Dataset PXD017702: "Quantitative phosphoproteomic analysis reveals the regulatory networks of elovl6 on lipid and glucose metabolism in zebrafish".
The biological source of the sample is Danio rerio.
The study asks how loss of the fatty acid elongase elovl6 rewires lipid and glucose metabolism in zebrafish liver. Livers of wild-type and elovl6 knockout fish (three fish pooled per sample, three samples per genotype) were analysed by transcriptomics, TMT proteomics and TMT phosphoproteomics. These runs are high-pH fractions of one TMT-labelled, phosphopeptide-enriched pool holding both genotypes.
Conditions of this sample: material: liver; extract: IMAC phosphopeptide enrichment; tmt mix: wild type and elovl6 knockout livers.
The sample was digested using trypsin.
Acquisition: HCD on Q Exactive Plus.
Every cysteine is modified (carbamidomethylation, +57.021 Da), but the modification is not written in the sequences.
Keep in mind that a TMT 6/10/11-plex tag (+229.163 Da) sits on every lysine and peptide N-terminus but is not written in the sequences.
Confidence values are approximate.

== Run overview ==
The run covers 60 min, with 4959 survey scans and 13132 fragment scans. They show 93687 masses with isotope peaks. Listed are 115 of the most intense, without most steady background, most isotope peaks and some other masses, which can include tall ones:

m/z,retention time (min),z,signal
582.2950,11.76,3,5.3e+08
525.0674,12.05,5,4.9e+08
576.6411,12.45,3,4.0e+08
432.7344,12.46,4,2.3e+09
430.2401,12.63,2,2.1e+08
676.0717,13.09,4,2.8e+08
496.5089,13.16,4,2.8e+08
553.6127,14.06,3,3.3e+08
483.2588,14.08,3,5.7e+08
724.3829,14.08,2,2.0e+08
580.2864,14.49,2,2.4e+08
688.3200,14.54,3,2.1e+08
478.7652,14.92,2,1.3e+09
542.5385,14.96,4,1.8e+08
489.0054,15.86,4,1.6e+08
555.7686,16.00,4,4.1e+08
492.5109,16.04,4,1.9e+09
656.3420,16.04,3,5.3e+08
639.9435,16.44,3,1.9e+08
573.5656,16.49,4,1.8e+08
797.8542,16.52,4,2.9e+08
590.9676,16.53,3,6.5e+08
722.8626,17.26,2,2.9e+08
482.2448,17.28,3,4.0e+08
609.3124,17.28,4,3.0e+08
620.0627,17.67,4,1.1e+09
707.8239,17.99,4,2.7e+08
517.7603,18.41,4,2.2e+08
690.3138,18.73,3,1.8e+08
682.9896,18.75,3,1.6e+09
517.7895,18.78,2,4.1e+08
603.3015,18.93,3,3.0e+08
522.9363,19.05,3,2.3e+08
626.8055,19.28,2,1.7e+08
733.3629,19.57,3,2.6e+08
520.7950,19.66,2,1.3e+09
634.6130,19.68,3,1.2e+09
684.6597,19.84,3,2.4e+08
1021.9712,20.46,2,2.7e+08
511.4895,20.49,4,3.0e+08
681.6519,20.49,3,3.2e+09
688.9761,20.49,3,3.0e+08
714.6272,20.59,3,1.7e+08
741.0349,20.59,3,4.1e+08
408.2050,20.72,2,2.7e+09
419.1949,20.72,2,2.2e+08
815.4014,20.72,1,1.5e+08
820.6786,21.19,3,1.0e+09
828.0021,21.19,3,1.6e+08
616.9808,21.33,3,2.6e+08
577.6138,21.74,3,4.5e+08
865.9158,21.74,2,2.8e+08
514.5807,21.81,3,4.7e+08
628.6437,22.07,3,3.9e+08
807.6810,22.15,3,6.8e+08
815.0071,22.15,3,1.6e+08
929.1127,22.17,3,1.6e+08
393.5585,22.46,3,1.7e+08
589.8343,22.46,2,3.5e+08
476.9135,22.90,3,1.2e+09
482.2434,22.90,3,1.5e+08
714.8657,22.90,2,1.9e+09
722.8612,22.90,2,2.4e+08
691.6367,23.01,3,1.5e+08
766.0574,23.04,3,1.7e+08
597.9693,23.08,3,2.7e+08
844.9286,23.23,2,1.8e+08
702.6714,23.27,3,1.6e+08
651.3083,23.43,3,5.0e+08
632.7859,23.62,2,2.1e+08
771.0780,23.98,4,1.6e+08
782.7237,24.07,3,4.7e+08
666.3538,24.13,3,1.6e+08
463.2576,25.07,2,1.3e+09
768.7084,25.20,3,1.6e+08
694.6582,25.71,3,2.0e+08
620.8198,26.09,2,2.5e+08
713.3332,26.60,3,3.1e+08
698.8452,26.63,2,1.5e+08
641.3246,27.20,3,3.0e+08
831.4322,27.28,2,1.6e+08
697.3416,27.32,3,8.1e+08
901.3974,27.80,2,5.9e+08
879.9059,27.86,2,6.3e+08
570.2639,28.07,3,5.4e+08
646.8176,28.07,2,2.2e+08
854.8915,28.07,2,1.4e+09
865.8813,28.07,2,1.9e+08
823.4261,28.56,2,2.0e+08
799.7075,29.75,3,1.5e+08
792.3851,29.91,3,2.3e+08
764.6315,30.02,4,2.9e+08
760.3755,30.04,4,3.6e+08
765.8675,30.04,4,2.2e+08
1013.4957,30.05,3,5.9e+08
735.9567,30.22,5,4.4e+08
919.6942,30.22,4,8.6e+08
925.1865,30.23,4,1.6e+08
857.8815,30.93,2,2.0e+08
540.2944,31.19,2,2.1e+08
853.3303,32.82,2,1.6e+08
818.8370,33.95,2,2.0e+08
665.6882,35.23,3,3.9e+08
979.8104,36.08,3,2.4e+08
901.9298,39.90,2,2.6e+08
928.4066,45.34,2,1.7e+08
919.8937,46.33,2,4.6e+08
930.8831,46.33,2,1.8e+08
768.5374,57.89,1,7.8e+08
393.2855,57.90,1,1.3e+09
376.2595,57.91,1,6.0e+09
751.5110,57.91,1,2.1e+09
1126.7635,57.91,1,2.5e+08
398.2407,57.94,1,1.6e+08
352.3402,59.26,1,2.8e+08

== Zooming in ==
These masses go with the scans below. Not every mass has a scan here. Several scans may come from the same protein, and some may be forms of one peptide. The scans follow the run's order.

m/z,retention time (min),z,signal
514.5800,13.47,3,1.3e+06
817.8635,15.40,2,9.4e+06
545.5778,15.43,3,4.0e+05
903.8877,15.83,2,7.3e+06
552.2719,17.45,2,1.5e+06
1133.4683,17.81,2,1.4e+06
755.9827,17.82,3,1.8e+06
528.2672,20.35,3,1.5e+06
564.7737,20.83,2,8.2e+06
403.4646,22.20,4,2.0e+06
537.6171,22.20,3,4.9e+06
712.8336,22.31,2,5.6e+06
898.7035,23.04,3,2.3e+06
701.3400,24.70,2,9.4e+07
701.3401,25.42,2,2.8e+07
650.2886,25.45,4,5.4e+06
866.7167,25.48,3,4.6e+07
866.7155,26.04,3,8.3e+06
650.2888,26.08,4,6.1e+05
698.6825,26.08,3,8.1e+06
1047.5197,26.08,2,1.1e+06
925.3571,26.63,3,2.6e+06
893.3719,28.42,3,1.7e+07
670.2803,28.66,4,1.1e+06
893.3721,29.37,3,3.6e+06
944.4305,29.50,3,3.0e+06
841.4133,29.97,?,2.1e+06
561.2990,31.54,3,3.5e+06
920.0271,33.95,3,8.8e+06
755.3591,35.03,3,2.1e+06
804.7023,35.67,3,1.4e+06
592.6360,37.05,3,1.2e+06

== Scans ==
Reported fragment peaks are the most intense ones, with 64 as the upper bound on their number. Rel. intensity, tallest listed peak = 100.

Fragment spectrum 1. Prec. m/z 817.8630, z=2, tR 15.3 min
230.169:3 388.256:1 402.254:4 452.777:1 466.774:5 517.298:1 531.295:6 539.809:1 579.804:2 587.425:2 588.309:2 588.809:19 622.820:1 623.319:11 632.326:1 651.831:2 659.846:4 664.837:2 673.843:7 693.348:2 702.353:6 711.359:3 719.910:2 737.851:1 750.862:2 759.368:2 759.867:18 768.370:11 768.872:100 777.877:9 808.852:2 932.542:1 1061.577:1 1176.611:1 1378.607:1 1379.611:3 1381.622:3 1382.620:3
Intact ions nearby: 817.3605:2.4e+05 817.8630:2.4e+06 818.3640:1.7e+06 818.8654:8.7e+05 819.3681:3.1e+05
Best candidate: KSEEEDS[+79.9663]TGD, fairly high; alternatively KSEEEDST[+79.9663]GD, very low
From: Calnexin (canx, F1QKS4)
Peak labels under the best match: cleaved tag (230.169); b5++ (531.295); b6-H2O++ (579.804); b1+ (587.425); b6++ (588.809); b7-H3PO4++ (623.319); b8-H3PO4++ (673.843); b9-H3PO4++ (702.353); precursor-H3PO4++ (768.872); precursor-H2O++ (808.852); b4+ (932.542); b5+ (1061.577); b6+ (1176.611)

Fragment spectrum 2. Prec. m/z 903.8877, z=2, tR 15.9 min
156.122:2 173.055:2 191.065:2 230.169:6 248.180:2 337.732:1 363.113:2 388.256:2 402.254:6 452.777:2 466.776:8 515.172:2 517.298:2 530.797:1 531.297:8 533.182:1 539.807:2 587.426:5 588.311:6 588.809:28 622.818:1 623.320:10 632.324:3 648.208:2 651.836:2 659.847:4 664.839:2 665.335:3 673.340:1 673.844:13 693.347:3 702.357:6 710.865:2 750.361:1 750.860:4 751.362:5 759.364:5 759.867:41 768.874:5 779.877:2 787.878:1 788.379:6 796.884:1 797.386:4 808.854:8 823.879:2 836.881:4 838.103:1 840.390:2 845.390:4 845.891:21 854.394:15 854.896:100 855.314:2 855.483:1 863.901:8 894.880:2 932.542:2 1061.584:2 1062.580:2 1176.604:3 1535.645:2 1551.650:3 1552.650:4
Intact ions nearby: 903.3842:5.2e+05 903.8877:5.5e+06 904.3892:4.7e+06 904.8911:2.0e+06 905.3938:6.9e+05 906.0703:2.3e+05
Compared with scan 1, this peptide measures about 172.05 Da heavier. Shared peaks include that scan's b1+, b4+, b5+, b6+ and b6++.
Best candidate: KSEEEDS[+79.9663]TGDGD, medium; alternatively KSEEEDST[+79.9663]GDGD, very low
From: Calnexin (canx, F1QKS4)
Peak labels under the best match: y2-H2O+ (173.055); y2+ (191.065); cleaved tag (230.169); y4+ (363.113); y6-H3PO4+ (533.182); b1+ (587.426); b6++ (588.809); b7-H3PO4++ (623.320); y7-H3PO4+ (648.208); b8-H3PO4++ (673.844); b9-H3PO4++ (702.357); b10-H3PO4++ (759.867); b11-H3PO4++ (788.379); b10++ (808.854); precursor-H3PO4++ (854.896); precursor-H2O++ (894.880); b4+ (932.542); b5+ (1061.584); b5+ M+1 (1062.580); b6+ (1176.604)

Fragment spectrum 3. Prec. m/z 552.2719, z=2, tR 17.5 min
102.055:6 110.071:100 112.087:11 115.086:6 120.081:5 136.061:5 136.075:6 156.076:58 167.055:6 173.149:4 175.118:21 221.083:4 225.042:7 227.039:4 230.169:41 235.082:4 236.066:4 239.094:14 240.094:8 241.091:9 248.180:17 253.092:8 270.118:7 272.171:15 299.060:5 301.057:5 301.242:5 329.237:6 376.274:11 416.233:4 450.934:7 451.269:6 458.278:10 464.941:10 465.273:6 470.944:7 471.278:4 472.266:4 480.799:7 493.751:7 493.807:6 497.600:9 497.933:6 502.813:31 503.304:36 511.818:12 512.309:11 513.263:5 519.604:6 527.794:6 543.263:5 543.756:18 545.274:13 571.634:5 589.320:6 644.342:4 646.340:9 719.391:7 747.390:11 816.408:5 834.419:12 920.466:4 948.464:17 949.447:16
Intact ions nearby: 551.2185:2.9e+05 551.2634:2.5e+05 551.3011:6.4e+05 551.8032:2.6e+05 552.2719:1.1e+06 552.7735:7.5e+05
Best candidate: VEMGTSNH, high
From: Translocon-associated protein subunit alpha (ssr1, Q8AWW3)
Peak labels: immonium E (102.055); immonium H (110.071); y1+ (156.076); cleaved tag (230.169); y2-NH3+ (253.092); y2+ (270.118); a1+ (301.242); b1+ (329.237); b2+ (458.278); precursor-H2O++ (543.263); precursor-NH3++ (543.756); b3+ (589.320); b4+ (646.340); a5+ (719.391); b5+ (747.390); b6-H2O+ (816.408); b6+ (834.419); a7+ (920.466); b7+ (948.464)

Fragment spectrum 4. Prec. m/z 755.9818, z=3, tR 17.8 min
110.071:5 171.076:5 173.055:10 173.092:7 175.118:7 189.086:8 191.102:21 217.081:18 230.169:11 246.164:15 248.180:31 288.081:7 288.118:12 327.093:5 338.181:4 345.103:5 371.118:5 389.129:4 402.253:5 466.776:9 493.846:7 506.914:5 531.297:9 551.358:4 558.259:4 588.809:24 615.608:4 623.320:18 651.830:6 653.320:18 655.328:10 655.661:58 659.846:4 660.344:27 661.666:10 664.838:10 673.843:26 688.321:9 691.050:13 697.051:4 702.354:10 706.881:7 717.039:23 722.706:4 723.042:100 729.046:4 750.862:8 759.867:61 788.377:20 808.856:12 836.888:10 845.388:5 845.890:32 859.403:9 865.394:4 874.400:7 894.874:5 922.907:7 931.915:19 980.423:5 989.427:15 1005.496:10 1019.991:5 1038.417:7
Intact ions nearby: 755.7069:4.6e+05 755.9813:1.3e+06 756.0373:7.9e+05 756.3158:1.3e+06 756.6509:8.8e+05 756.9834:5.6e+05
Best candidate: KSEEEDS[+79.9663]TGDGDGDDTA, fairly high
From: Calnexin (canx, F1QKS4)
Peak labels: y2-H2O+ (173.092); y2+ (191.102); cleaved tag (230.169); DGD internal (288.081); y3-H2O+ (288.118); GDGD internal (345.103); GDDT internal (389.129); b3++ (402.253); b4++ (466.776); b5++ (531.297); b6++ (588.809); b7-H3PO4++ (623.320); b8-H3PO4++ (673.843); b9-H3PO4++ (702.354); b10-H3PO4++ (759.867); b11-H3PO4++ (788.377); b10++ (808.856); b12-H3PO4++ (845.890); b13-H3PO4++ (874.400); b12++ (894.874); b14-H3PO4++ (931.915); b15-H3PO4++ (989.427); b15++ (1038.417)

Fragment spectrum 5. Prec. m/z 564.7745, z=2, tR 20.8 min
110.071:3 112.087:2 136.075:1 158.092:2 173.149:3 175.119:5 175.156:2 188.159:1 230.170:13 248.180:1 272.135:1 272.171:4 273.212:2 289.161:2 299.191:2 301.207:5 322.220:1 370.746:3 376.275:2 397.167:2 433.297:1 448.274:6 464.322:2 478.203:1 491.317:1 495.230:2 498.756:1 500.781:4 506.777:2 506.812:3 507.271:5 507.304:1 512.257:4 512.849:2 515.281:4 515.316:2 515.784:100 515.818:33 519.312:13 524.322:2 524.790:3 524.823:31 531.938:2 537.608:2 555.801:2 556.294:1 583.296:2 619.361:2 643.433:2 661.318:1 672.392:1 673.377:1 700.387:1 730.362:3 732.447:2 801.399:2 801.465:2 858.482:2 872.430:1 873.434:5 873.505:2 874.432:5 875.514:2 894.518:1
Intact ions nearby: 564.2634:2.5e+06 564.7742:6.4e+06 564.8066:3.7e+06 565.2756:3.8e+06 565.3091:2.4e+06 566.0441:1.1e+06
Best candidate: AFAPGS[+79.9663]NR, fairly high
From: USP6 N-terminal-like protein (usp6nl, A0A8M2BC35)
Peak labels: immonium R-NH3 (112.087); y1-NH3+ (158.092); y1+ (175.119); cleaved tag (230.170); y2-NH3+ (272.135); a1+ (273.212); y2+ (289.161); b1+ (301.207); b2+ (448.274); a3+ (491.317); y5-H3PO4+ (512.257); precursor-H3PO4++ (515.784); b3+ (519.312); y6-H3PO4+ (583.296); y7-H3PO4+ (730.362)

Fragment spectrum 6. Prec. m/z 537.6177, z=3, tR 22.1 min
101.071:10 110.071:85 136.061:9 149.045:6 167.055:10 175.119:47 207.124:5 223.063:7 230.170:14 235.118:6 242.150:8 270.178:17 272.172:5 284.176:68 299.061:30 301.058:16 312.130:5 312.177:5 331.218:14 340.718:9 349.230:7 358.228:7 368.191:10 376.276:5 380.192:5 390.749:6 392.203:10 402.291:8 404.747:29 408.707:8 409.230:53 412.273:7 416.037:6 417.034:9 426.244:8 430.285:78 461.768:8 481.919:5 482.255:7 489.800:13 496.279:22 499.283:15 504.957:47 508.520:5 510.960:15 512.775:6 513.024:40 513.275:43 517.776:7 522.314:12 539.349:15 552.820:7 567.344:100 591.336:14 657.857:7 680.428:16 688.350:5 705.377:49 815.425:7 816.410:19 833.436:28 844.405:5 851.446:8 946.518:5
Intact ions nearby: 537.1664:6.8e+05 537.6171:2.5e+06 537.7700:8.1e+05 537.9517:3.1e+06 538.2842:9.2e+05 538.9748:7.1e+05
Best candidate: TVHIQNS[+79.9663]LPHR, high
From: Transporter (slc6a22.2, A0AB32TWV6)
Peak labels: immonium Q (101.071); immonium H (110.071); y1+ (175.119); PH-CO internal (207.124); cleaved tag (230.170); PH internal (235.118); IQ internal (242.150); b3++ (284.176); y2+ (312.177); b1+ (331.218); b4++ (340.718); y3-NH3+ (392.203); a2+ (402.291); b5++ (404.747); y3+ (409.230); b2-H2O+ (412.273); b2+ (430.285); b6++ (461.768); b7-H3PO4++ (496.279); precursor-H3PO4+++ (504.957); y4+ (522.314); a3+ (539.349); b8-H3PO4++ (552.820); b3+ (567.344); y5-H3PO4+ (591.336); b4+ (680.428); y6-H3PO4+ (705.377); y7-H3PO4+ (833.436); y8-H3PO4+ (946.518)

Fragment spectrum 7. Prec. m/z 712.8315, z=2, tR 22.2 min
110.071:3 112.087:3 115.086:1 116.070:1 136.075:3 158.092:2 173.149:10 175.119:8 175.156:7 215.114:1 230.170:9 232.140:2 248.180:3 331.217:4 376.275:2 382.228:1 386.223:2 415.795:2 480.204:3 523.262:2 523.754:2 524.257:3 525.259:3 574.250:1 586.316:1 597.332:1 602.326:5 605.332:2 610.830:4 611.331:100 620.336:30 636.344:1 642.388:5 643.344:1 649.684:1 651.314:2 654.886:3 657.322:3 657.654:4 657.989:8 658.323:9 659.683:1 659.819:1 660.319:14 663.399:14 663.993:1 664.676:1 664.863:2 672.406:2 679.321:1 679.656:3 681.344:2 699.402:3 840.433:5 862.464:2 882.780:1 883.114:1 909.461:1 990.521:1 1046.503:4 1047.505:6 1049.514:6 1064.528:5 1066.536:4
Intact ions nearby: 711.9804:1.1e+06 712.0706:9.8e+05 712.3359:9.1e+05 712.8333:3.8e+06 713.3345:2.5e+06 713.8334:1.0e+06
Best candidate: unidentified

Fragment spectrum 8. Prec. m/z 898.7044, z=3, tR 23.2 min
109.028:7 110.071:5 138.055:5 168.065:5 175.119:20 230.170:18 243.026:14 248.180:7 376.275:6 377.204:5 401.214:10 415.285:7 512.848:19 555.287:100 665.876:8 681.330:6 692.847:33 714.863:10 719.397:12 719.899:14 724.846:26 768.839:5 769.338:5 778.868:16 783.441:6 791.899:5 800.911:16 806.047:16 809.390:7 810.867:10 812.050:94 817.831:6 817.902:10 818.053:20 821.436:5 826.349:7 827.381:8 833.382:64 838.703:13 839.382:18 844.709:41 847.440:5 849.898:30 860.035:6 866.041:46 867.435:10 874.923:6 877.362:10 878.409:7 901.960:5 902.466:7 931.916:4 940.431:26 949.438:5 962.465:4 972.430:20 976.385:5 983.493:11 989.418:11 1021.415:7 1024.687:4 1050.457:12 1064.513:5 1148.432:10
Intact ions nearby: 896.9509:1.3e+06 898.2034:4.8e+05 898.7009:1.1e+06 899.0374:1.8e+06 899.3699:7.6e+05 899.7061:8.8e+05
Best candidate: M[+15.9949]LVEEDRNTDGDS[+79.9663]QGS[+79.9663]PGPER, high
From: Protein unc-93 homolog B1 (unc93b1, F1QYA8)
Peak labels: y1+ (175.119); cleaved tag (230.170); b1+ (377.204); y3+ (401.214); y5+ (555.287); y7-H3PO4+ (681.330); b10++ (724.846); b5-CH4SO+ (783.441); y8-H3PO4+ (809.390); b12++ (810.867); y15-H3PO4++ (817.831); b5+ (847.440); precursor-H3PO4+++ (866.041); precursor-CH4SO+++ (877.362); b6+ (962.465); y9-H3PO4+ (976.385); b16-H3PO4++ (1021.415); y11-H3PO4+ (1148.432)

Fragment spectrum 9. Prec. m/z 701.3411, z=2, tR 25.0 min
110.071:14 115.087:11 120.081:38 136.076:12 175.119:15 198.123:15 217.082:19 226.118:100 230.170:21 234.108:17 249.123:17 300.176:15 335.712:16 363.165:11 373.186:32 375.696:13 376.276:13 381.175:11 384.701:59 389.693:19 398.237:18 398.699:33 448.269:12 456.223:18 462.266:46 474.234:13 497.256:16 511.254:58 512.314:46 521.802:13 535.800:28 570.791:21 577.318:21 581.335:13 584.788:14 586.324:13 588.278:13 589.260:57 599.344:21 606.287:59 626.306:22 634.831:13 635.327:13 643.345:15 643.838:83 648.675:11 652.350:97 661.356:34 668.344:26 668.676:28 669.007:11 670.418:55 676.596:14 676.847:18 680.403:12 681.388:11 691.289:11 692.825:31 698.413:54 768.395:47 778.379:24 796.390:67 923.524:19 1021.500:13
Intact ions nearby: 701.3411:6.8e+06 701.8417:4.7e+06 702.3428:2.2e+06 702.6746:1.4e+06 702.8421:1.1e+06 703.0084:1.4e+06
Best candidate: RGS[+79.9663]SVPQFTN, medium; alternatively RGSS[+79.9663]VPQFTN, very low
From: 6-phosphofructo-2-kinase/fructose-2, 6-bisphosphatase isoform X1 (si:dkey-96f10.1, A0A8M1RL50)
Peak labels under the best match: immonium F (120.081); PQ-CO internal (198.123); y2-NH3+ (217.082); PQ internal (226.118); cleaved tag (230.170); y2+ (234.108); FT internal (249.123); y3-H2O+ (363.165); PQF internal (373.186); y3+ (381.175); b5-H2O++ (389.693); b6-H3PO4++ (398.237); b5++ (398.699); b7-H3PO4++ (462.266); PQFT internal (474.234); b7++ (511.254); b3-H3PO4+ (512.314); b8-H3PO4++ (535.800); b8++ (584.788); b9-H3PO4++ (586.324); y5-H2O+ (588.278); y5-NH3+ (589.260); b4-H3PO4+ (599.344); y5+ (606.287); b9-H2O++ (626.306); precursor-H3PO4++ (652.350); precursor-NH3++ (692.825); b5-H3PO4+ (698.413); a5+ (768.395); b5-H2O+ (778.379); b5+ (796.390); b7-H3PO4+ (923.524); b7+ (1021.500)

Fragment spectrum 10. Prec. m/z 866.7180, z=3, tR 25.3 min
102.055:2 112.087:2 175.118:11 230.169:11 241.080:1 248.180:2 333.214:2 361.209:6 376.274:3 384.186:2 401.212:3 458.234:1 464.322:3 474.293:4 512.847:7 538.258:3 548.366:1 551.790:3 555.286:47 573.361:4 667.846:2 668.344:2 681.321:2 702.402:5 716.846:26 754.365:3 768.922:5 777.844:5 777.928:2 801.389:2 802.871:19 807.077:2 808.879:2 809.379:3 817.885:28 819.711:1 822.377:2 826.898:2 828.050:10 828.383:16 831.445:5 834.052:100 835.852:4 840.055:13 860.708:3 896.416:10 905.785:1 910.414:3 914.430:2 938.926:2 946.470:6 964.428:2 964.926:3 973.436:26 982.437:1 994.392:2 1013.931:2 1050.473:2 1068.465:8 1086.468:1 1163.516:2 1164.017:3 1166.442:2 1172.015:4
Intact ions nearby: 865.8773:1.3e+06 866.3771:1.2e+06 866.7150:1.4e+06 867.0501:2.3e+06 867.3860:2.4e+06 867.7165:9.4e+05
Compared with scan 8, this peptide measures about 95.96 Da lighter. Recurring here: scan 8's y1+, y3+ and y5+.
Best candidate: MLVEEDRNTDGDSQGS[+79.9663]PGPER, high
From: Protein unc-93 homolog B1 (unc93b1, F1QYA8)
Peak labels: immonium E (102.055); immonium R-NH3 (112.087); y1+ (175.118); cleaved tag (230.169); a1+ (333.214); b1+ (361.209); y3-NH3+ (384.186); y3+ (401.212); y4+ (458.234); b2+ (474.293); y5-NH3+ (538.258); b7++ (551.790); y5+ (555.286); b3+ (573.361); y7-H3PO4+ (681.321); b4+ (702.402); b10++ (716.846); y15-H3PO4++ (777.844); b12++ (802.871); y8-H3PO4+ (809.379); b5+ (831.445); precursor-H3PO4+++ (834.052); precursor-H2O+++ (860.708); y9-H3PO4+ (896.416); b14++ (910.414); b15++ (938.926); b6+ (946.470); b16-H3PO4++ (973.436); y9+ (994.392); b18-H3PO4++ (1050.473); y11-H3PO4+ (1068.465); b20-H3PO4++ (1163.516); b20-H3PO4++ M+1 (1164.017); y11+ (1166.442)

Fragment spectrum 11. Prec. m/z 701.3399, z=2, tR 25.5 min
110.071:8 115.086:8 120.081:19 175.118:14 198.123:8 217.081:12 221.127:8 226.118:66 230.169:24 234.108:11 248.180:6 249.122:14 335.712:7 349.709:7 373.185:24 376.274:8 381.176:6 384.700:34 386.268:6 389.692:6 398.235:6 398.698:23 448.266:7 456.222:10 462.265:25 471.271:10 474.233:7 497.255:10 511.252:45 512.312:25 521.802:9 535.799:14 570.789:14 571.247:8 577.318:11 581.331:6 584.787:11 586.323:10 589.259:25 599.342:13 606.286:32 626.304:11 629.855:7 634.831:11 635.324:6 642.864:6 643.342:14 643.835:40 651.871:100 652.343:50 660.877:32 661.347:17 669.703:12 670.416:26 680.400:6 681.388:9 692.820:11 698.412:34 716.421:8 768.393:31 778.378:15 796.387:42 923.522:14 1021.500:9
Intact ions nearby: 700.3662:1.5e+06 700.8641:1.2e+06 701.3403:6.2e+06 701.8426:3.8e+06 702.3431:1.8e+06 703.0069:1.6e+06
Best candidate: RGS[+79.9663]SVPQFTN, fairly high; alternatively RGSS[+79.9663]VPQFTN, very low
From: 6-phosphofructo-2-kinase/fructose-2, 6-bisphosphatase isoform X1 (si:dkey-96f10.1, A0A8M1RL50)
Peak labels under the best match: immonium F (120.081); PQ-CO internal (198.123); y2-NH3+ (217.081); FT-CO internal (221.127); PQ internal (226.118); cleaved tag (230.169); y2+ (234.108); FT internal (249.122); b5-H3PO4++ (349.709); PQF internal (373.185); y3+ (381.176); b1+ (386.268); b5-H2O++ (389.692); b6-H3PO4++ (398.235); b5++ (398.698); b7-H3PO4++ (462.265); PQFT internal (474.233); b7++ (511.252); b3-H3PO4+ (512.312); b8-H3PO4++ (535.799); b8++ (584.787); b9-H3PO4++ (586.323); y5-NH3+ (589.259); b4-H3PO4+ (599.342); y5+ (606.286); b9-H2O++ (626.304); precursor-H3PO4++ (652.343); precursor-NH3++ (692.820); b5-H3PO4+ (698.412); a5+ (768.393); b5-H2O+ (778.378); b5+ (796.387); b7-H3PO4+ (923.522); b7+ (1021.500)

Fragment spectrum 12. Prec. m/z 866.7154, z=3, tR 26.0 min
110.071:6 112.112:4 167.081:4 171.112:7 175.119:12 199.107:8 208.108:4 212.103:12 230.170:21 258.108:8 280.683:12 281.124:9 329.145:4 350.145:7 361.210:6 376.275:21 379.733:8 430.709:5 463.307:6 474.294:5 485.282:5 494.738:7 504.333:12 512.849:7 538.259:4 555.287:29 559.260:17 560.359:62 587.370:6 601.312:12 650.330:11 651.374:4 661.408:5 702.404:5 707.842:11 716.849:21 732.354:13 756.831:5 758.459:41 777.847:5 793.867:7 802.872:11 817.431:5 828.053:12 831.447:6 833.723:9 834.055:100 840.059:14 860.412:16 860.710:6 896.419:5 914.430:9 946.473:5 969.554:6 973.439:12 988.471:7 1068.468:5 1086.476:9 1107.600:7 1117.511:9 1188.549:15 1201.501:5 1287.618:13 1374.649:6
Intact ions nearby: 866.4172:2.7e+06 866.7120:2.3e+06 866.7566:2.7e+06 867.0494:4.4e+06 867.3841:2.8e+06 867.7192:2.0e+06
Same precursor as scan 10. A modification may sit on another residue here, which would move the fragments between the two sites. The peaks in common include scan 10's b1+, b2+, b4+, b5+, b6+, y1+ and y5+.
Best candidate: MLVEEDRNT[+79.9663]DGDSQGSPGPER, high
From: Protein unc-93 homolog B1 (unc93b1, F1QYA8)
Peak labels: y1+ (175.119); cleaved tag (230.170); b1+ (361.210); b2+ (474.294); y5-NH3+ (538.259); y5+ (555.287); b9-H3PO4++ (650.330); b4+ (702.404); b10-H3PO4++ (707.842); b10++ (756.831); y15-H3PO4++ (777.847); b12-H3PO4++ (793.867); b5+ (831.447); precursor-H3PO4+++ (834.055); precursor-H2O+++ (860.710); y9-H2O+ (896.419); y9+ (914.430); b6+ (946.473); b16-H3PO4++ (973.439); y11-H2O+ (1068.468); y11+ (1086.476); y12+ (1201.501)

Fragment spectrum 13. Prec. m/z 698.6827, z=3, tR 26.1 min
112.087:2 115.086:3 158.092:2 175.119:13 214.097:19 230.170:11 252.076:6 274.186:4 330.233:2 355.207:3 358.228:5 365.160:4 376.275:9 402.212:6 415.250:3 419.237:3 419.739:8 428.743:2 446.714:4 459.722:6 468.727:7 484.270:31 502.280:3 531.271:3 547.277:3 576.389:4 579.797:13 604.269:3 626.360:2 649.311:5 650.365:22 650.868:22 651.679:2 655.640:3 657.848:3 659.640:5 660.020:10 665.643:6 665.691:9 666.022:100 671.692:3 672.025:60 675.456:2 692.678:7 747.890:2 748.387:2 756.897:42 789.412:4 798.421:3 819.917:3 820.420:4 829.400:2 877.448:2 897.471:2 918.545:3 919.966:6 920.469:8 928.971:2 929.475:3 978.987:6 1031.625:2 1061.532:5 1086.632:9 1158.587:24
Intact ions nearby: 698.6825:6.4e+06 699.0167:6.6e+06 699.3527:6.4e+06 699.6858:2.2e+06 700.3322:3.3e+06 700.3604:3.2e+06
Best candidate: QGS[+79.9663]PTRPPSGGTGVSPFR, fairly high; alternatively QGSPT[+79.9663]RPPSGGTGVSPFR, very low
From: USP6 N-terminal-like protein (usp6nl, A0A8M2BC35)
Peak labels under the best match: immonium R-NH3 (112.087); y1-NH3+ (158.092); y1+ (175.119); cleaved tag (230.170); a1+ (330.233); PTR internal (355.207); b1+ (358.228); y3-NH3+ (402.212); b2+ (415.250); y3+ (419.237); b6-H3PO4++ (419.739); b6-H2O++ (459.722); b6++ (468.727); b3-H3PO4+ (484.270); y11++ (531.271); y12++ (579.797); y13++ (657.848); precursor-H3PO4+++ (666.022); precursor-H2O+++ (692.678); y15-H2O++ (747.890); y15-NH3++ (748.387); y15++ (756.897); b15-H3PO4++ (789.412); y17-H3PO4++ (819.917); y17-H3PO4++ M+1 (820.420); b15-H2O++ (829.400); y9+ (877.448); y11+ (1061.532); y12+ (1158.587)

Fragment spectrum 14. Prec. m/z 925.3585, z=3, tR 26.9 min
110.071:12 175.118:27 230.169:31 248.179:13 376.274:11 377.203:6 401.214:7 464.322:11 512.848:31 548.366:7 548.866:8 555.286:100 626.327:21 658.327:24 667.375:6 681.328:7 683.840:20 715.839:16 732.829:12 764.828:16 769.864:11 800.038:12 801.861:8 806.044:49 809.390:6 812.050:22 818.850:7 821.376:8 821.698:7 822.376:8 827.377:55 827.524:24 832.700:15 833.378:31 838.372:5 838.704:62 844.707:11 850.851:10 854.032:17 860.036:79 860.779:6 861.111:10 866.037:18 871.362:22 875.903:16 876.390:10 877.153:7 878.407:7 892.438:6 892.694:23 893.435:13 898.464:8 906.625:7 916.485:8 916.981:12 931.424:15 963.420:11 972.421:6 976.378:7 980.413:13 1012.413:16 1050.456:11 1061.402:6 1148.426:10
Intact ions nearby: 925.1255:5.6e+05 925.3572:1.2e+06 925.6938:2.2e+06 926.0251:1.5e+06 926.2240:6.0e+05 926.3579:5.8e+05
Compared with scan 8, the neutral mass is about 79.96 Da heavier. Recurring here: that scan's b1+, y1+, y3+ and y5+. Shifted by that mass, divided by the ion's charge: that scan's b10++ to 764.828, b12++ to 850.851.
Best candidate: M[+15.9949]LVEEDRNT[+79.9663]DGDS[+79.9663]QGS[+79.9663]PGPER, low
From: Protein unc-93 homolog B1 (unc93b1, F1QYA8), if the peptide is right
Peak labels: y1+ (175.118); cleaved tag (230.169); b1+ (377.203); y3+ (401.214); y5+ (555.286); b9-H3PO4++ (658.327); y7-H3PO4+ (681.328); b10-H3PO4++ (715.839); b10++ (764.828); b12-H3PO4++ (801.861); y8-H3PO4+ (809.390); b12++ (850.851); precursor-H3PO4+++ (892.694); b6-CH4SO+ (898.464); y9-H3PO4+ (976.378); b16-H3PO4++ (1061.402); y11-H3PO4+ (1148.426)

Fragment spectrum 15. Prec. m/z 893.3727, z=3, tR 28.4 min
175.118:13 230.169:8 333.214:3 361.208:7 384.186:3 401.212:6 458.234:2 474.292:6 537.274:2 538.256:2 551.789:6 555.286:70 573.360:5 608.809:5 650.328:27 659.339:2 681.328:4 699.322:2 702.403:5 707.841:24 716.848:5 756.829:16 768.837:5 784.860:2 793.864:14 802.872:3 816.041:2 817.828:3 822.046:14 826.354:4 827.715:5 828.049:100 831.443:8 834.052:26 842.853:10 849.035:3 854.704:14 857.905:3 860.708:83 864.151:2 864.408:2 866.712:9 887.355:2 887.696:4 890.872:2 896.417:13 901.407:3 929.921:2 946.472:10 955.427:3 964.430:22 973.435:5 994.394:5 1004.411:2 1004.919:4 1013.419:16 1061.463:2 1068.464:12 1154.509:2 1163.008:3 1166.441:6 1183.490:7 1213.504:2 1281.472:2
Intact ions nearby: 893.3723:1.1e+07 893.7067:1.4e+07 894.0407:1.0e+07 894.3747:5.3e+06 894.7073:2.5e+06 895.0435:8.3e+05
Against scan 10, this peptide measures about 79.96 Da heavier. Recurring here: that scan's b6+, b7++, y1+, y3+, y4+, y5+, y9+ and y11+. Shifted by that mass, divided by the ion's charge: scan 10's b10++ to 756.829, b12++ to 842.853.
Best candidate: MLVEEDRNT[+79.9663]DGDSQGS[+79.9663]PGPER, high
From: Protein unc-93 homolog B1 (unc93b1, F1QYA8)
Peak labels: y1+ (175.118); cleaved tag (230.169); a1+ (333.214); b1+ (361.208); y3-NH3+ (384.186); y3+ (401.212); y4+ (458.234); b2+ (474.292); y5-H2O+ (537.274); y5-NH3+ (538.256); b7++ (551.789); y5+ (555.286); b3+ (573.360); b8++ (608.809); b9-H3PO4++ (650.328); y7-H3PO4+ (681.328); b9++ (699.322); b4+ (702.403); b10-H3PO4++ (707.841); b10++ (756.829); b12-H3PO4++ (793.864); y15-H3PO4++ (817.828); b5+ (831.443); b12++ (842.853); precursor-H3PO4+++ (860.708); precursor-H2O+++ (887.355); precursor-NH3+++ (887.696); y9-H3PO4+ (896.417); b14-H3PO4++ (901.407); b15-H3PO4++ (929.921); b6+ (946.472); y9+ (994.394); b16-H3PO4++ (1013.419); y11-H3PO4+ (1068.464); y11+ (1166.441); y12-H3PO4+ (1183.490); y12+ (1281.472)

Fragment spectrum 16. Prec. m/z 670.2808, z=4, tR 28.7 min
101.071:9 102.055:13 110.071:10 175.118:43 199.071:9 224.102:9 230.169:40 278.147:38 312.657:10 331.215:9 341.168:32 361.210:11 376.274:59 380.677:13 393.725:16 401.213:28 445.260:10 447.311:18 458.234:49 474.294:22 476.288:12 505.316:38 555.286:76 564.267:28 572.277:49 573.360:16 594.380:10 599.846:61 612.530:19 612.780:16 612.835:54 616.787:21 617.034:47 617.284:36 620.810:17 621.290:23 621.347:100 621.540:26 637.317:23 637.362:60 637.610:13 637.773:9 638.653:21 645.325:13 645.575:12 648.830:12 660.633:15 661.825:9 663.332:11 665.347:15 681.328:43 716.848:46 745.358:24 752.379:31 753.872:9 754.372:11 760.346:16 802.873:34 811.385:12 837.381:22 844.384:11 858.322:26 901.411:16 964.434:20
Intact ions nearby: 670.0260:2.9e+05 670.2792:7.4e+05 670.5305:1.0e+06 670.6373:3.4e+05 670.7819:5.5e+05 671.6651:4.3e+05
The same neutral mass as scan 15, in a different charge state and at about the same time. A modification may sit on another residue here, which would move the fragments between the two sites. Recurring here: that scan's b1+, b2+, b3+, y1+, y3+, y4+ and y5+.
Best candidate: MLVEEDRNTDGDS[+79.9663]QGS[+79.9663]PGPER, high
From: Protein unc-93 homolog B1 (unc93b1, F1QYA8)
Peak labels: immonium Q (101.071); immonium E (102.055); y1+ (175.118); cleaved tag (230.169); y5++ (278.147); y6-H3PO4++ (312.657); y7-H3PO4++ (341.168); b1+ (361.210); y3+ (401.213); y4+ (458.234); b2+ (474.294); y5+ (555.286); b3+ (573.360); y7-H3PO4+ (681.328); b10++ (716.848); b11++ (745.358); b12++ (802.873); b13-H3PO4++ (837.381); b14-H3PO4++ (901.411)

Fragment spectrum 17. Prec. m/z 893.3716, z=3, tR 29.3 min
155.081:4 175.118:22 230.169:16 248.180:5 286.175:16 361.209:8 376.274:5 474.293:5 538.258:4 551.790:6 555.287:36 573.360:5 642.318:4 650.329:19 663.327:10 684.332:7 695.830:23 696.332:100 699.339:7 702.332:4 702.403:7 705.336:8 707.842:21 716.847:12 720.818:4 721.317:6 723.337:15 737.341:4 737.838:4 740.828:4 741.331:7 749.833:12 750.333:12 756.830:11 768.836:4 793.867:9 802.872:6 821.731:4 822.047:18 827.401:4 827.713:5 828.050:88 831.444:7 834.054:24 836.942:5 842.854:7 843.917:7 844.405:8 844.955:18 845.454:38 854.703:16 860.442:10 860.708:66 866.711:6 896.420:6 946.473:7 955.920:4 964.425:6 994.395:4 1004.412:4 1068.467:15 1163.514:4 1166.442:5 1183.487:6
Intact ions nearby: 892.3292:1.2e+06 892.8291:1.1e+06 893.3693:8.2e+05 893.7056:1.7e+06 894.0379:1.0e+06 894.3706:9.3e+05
The same neutral mass as scan 16, at another charge. A modification may sit on another residue here, which would move the fragments between the two sites. Shared peaks include scan 16's b1+, b2+, b3+, y1+ and y5+.
Best candidate: MLVEEDRNT[+79.9663]DGDS[+79.9663]QGSPGPER, high
From: Protein unc-93 homolog B1 (unc93b1, F1QYA8)
Peak labels: y1+ (175.118); cleaved tag (230.169); b1+ (361.209); b2+ (474.293); y5-NH3+ (538.258); b7++ (551.790); y5+ (555.287); b3+ (573.360); y6+ (642.318); b9-H3PO4++ (650.329); y7+ (699.339); b4+ (702.403); b10-H3PO4++ (707.842); b10++ (756.830); b12-H3PO4++ (793.867); y8+ (827.401); b5+ (831.444); b12++ (842.854); precursor-H3PO4+++ (860.708); y9-H3PO4+ (896.420); b6+ (946.473); y9+ (994.395); y11-H3PO4+ (1068.467); y11+ (1166.442); y12-H3PO4+ (1183.487)

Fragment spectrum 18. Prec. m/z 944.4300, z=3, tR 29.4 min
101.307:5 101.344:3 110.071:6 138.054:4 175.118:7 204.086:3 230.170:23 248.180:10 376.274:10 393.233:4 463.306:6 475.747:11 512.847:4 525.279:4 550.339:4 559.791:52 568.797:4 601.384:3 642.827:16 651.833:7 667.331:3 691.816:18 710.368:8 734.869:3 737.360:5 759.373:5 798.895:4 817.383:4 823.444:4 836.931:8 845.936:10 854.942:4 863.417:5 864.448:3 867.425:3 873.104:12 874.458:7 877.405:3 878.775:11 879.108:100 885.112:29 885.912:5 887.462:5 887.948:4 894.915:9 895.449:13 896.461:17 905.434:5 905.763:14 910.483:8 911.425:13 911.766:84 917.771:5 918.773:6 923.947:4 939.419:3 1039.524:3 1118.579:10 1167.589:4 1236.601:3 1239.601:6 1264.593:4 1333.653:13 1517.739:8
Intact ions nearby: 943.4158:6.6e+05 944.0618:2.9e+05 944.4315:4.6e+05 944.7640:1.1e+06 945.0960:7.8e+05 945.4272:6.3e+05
Best candidate: YNTEGRVS[+79.9663]PSPS[+79.9663]QESLCSSK, medium; alternatively YNTEGRVS[+79.9663]PS[+79.9663]PSQESLCSSK, very low
From: WD repeat-containing protein 44 isoform X1 (wdr44, A0AC58JKE7)
Peak labels under the best match: cleaved tag (230.170); y1+ (376.274); b1+ (393.233); y2+ (463.306); b6++ (475.747); b7++ (525.279); y3+ (550.339); b8-H3PO4++ (559.791); b10-H3PO4++ (651.833); y10-H3PO4++ (667.331); b10-H2O++ (691.816); y4+ (710.368); b4+ (737.360); y12-H3PO4++ (759.373); y5+ (823.444); y6+ (910.483); precursor-H3PO4+++ (911.766); y7+ (1039.524); b8-H3PO4+ (1118.579); y8+ (1167.589); y9-H3PO4+ (1236.601); y10-H3PO4+ (1333.653); y12-H3PO4+ (1517.739)

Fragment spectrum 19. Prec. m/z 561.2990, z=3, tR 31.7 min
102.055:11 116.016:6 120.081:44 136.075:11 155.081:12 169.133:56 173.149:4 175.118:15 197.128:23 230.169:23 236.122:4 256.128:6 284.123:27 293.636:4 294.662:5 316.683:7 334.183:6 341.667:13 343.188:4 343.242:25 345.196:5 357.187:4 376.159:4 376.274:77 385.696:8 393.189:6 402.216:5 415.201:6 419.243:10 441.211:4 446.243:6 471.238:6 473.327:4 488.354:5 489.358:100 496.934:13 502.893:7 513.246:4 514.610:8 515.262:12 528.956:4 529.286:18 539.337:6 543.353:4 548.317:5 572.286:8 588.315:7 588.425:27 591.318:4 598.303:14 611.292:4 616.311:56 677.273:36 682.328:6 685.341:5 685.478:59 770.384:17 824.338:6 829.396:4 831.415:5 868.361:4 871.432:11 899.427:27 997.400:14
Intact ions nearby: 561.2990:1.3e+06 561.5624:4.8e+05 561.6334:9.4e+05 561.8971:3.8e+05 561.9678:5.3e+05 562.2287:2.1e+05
Best candidate: SEST[+79.9663]PGEPVLK, low; alternatively SES[+79.9663]TPGEPVLK, low
From: Si:ch73-236j9.2 isoform X1 (si:ch73-236j9.2, A0AC58G619)
Peak labels under the best match: immonium E (102.055); PG internal (155.081); PV-CO internal (169.133); PV internal (197.128); cleaved tag (230.169); PGE internal (284.123); y4++ (343.242); y1+ (376.274); b2+ (446.243); y2+ (489.358); b3-H2O+ (515.262); y3+ (588.425); b4-H3PO4+ (616.311); y4+ (685.478); b6-H3PO4+ (770.384); b6+ (868.361); b7-H3PO4+ (899.427); b7+ (997.400)

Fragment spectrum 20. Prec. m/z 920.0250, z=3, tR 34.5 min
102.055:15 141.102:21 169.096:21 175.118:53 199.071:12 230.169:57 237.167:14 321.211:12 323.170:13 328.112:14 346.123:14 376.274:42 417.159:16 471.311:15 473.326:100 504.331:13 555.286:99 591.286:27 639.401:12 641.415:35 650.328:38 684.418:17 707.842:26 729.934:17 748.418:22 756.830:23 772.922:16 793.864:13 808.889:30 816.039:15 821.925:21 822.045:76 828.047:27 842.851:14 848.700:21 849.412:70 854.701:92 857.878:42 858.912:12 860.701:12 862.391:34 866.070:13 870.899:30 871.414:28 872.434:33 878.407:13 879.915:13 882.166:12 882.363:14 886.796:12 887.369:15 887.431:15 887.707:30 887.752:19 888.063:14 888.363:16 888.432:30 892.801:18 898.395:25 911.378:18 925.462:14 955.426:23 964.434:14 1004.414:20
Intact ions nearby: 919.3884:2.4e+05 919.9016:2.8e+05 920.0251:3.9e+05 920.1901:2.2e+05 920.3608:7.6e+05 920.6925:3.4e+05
Best candidate: MLVEEDRNT[+79.9663]DGDS[+79.9663]QGS[+79.9663]PGPER, very low
From: Protein unc-93 homolog B1 (unc93b1, F1QYA8), if the peptide is right
Peak labels: immonium E (102.055); y1+ (175.118); cleaved tag (230.169); y5+ (555.286); b9-H3PO4++ (650.328); b10-H3PO4++ (707.842); b10++ (756.830); b12-H3PO4++ (793.864); b12++ (842.851); precursor-H3PO4+++ (887.369); precursor-H3PO4+++ M+1 (887.707)

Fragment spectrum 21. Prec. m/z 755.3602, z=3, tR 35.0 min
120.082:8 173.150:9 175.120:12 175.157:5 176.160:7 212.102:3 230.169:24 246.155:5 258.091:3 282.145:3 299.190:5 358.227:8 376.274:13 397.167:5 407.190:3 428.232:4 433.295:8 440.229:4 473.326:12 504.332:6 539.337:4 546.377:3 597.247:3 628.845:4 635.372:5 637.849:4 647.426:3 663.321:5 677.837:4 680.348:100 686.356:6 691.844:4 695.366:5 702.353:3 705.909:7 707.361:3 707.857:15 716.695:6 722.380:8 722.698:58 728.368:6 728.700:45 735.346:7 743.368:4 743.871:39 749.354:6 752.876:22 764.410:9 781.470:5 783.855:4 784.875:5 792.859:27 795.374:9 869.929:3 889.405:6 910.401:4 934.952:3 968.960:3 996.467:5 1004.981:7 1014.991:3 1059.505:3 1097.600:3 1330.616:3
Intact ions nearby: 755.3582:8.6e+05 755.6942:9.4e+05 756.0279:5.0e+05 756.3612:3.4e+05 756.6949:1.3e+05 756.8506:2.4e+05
Best candidate: S[+79.9663]EAVGEKDDDPNFFR, high
From: Glutamate dehydrogenase 1, mitochondrial (glud1a, Q6NZ29)
Peak labels: immonium F (120.082); y1+ (175.120); PN internal (212.102); cleaved tag (230.169); b1+ (397.167); b2-H3PO4+ (428.232); b3+ (597.247); b8-H3PO4++ (628.845); y5-NH3+ (663.321); b8++ (677.837); y5+ (680.348); b9-H3PO4++ (686.356); y9++ (691.844); precursor-H3PO4+++ (722.698); b9++ (735.346); b10-H3PO4++ (743.871); precursor-H2O+++ (749.354); b10-H2O++ (783.855); y11++ (784.875); b10++ (792.859); y6+ (795.374); y13++ (869.929); b12-H2O++ (889.405); y7+ (910.401)

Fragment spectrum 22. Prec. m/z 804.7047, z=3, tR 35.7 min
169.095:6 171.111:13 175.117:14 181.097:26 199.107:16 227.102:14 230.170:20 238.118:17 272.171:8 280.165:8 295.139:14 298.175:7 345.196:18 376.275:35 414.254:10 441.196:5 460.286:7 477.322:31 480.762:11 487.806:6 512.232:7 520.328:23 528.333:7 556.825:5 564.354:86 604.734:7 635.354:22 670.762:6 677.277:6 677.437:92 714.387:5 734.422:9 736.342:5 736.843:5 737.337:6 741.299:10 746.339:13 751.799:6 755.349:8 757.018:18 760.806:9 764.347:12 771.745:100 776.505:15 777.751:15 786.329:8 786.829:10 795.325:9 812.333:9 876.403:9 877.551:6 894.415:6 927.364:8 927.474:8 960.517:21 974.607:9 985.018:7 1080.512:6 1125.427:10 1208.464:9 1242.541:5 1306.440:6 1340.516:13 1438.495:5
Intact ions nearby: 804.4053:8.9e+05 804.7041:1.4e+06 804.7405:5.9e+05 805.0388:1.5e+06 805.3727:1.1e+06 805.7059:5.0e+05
Best candidate: TS[+79.9663]QDADS[+79.9663]ETGGPTVLSTK, medium; alternatively T[+79.9663]SQDADS[+79.9663]ETGGPTVLSTK, very low
From: Conserved oligomeric Golgi complex subunit 2 (cog2, Q7ZUD7)
Peak labels under the best match: cleaved tag (230.170); PTV-H2O internal (280.165); PTV internal (298.175); y1+ (376.275); y2+ (477.322); y7++ (487.806); y3+ (564.354); y4+ (677.437); b4+ (741.299); y5+ (776.505); b5+ (812.333); y6+ (877.551); b6+ (927.364); y7+ (974.607); b8-H3PO4+ (1125.427); b9-H2O+ (1306.440); b11-H3PO4+ (1340.516); b11+ (1438.495)

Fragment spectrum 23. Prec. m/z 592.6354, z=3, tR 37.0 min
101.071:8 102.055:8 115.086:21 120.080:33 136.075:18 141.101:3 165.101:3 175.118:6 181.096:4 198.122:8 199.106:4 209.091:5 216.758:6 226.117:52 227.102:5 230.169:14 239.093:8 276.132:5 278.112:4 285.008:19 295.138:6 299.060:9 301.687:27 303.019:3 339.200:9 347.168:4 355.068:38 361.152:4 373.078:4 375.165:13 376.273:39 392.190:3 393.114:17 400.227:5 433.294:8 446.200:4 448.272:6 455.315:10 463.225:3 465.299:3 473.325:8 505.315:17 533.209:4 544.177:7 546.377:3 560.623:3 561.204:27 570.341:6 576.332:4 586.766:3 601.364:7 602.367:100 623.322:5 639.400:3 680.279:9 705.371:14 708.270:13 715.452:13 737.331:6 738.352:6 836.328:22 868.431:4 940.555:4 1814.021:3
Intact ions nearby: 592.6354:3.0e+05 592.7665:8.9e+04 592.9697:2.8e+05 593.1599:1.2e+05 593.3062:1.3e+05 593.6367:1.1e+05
Best candidate: no reliable match

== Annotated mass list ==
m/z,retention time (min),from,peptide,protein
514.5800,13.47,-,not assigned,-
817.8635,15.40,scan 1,KSEEEDS[+79.9663]TGD (site uncertain),canx
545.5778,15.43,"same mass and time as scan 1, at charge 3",KSEEEDS[+79.9663]TGD (site uncertain),canx
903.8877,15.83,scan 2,KSEEEDS[+79.9663]TGDGD (site uncertain),canx
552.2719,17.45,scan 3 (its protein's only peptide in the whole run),VEMGTSNH,ssr1 (rests on one peptide)
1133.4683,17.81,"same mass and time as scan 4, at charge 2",KSEEEDS[+79.9663]TGDGDGDDTA,canx
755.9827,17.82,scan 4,KSEEEDS[+79.9663]TGDGDGDDTA,canx
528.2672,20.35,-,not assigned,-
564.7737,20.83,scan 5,AFAPGS[+79.9663]NR,usp6nl
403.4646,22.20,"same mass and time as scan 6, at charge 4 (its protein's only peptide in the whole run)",TVHIQNS[+79.9663]LPHR,slc6a22.2 (rests on one peptide)
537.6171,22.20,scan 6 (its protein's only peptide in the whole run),TVHIQNS[+79.9663]LPHR,slc6a22.2 (rests on one peptide)
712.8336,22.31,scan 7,not assigned,-
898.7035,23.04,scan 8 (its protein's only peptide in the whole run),M[+15.9949]LVEEDRNTDGDS[+79.9663]QGS[+79.9663]PGPER,unc93b1 (rests on one peptide)
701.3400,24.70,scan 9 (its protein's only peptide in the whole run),RGS[+79.9663]SVPQFTN (site uncertain),si:dkey-96f10.1 (rests on one peptide)
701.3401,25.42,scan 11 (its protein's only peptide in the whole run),RGS[+79.9663]SVPQFTN (site uncertain),si:dkey-96f10.1 (rests on one peptide)
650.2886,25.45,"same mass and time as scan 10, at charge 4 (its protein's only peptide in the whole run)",MLVEEDRNTDGDSQGS[+79.9663]PGPER,unc93b1 (rests on one peptide)
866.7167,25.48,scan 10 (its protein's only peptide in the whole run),MLVEEDRNTDGDSQGS[+79.9663]PGPER,unc93b1 (rests on one peptide)
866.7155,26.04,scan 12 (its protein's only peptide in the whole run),MLVEEDRNT[+79.9663]DGDSQGSPGPER,unc93b1 (rests on one peptide)
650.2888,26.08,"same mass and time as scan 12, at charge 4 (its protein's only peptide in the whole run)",MLVEEDRNT[+79.9663]DGDSQGSPGPER,unc93b1 (rests on one peptide)
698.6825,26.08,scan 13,QGS[+79.9663]PTRPPSGGTGVSPFR (site uncertain),usp6nl
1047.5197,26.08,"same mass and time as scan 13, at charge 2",QGS[+79.9663]PTRPPSGGTGVSPFR (site uncertain),usp6nl
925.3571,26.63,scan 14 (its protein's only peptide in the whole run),M[+15.9949]LVEEDRNT[+79.9663]DGDS[+79.9663]QGS[+79.9663]PGPER (uncertain),"unc93b1, if the peptide is right (rests on one peptide)"
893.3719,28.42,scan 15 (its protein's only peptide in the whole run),MLVEEDRNT[+79.9663]DGDSQGS[+79.9663]PGPER,unc93b1 (rests on one peptide)
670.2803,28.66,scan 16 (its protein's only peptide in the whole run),MLVEEDRNTDGDS[+79.9663]QGS[+79.9663]PGPER,unc93b1 (rests on one peptide)
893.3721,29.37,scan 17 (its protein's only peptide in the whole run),MLVEEDRNT[+79.9663]DGDS[+79.9663]QGSPGPER,unc93b1 (rests on one peptide)
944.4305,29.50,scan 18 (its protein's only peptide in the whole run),YNTEGRVS[+79.9663]PSPS[+79.9663]QESLCSSK (site uncertain),wdr44 (rests on one peptide)
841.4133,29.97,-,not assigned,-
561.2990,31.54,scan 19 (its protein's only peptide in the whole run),SEST[+79.9663]PGEPVLK (site uncertain),si:ch73-236j9.2 (rests on one peptide)
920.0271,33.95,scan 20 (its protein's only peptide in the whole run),MLVEEDRNT[+79.9663]DGDS[+79.9663]QGS[+79.9663]PGPER (only a guess),"unc93b1, if the peptide is right (rests on one peptide)"
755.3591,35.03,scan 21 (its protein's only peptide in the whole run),S[+79.9663]EAVGEKDDDPNFFR,glud1a (rests on one peptide)
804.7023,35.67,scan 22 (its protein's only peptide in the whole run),TS[+79.9663]QDADS[+79.9663]ETGGPTVLSTK (site uncertain),cog2 (rests on one peptide)
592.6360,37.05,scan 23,not assigned,-

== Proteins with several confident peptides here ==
- Scans 1, 2 and 4: 3 peptides of Calnexin (canx, F1QKS4). These scans cover residues 553-569 of its 600 residues.
- Scans 5 and 13: 2 peptides of USP6 N-terminal-like protein (usp6nl, A0A8M2BC35). These scans cover residues 564-571 and 613-630 of its 849 residues.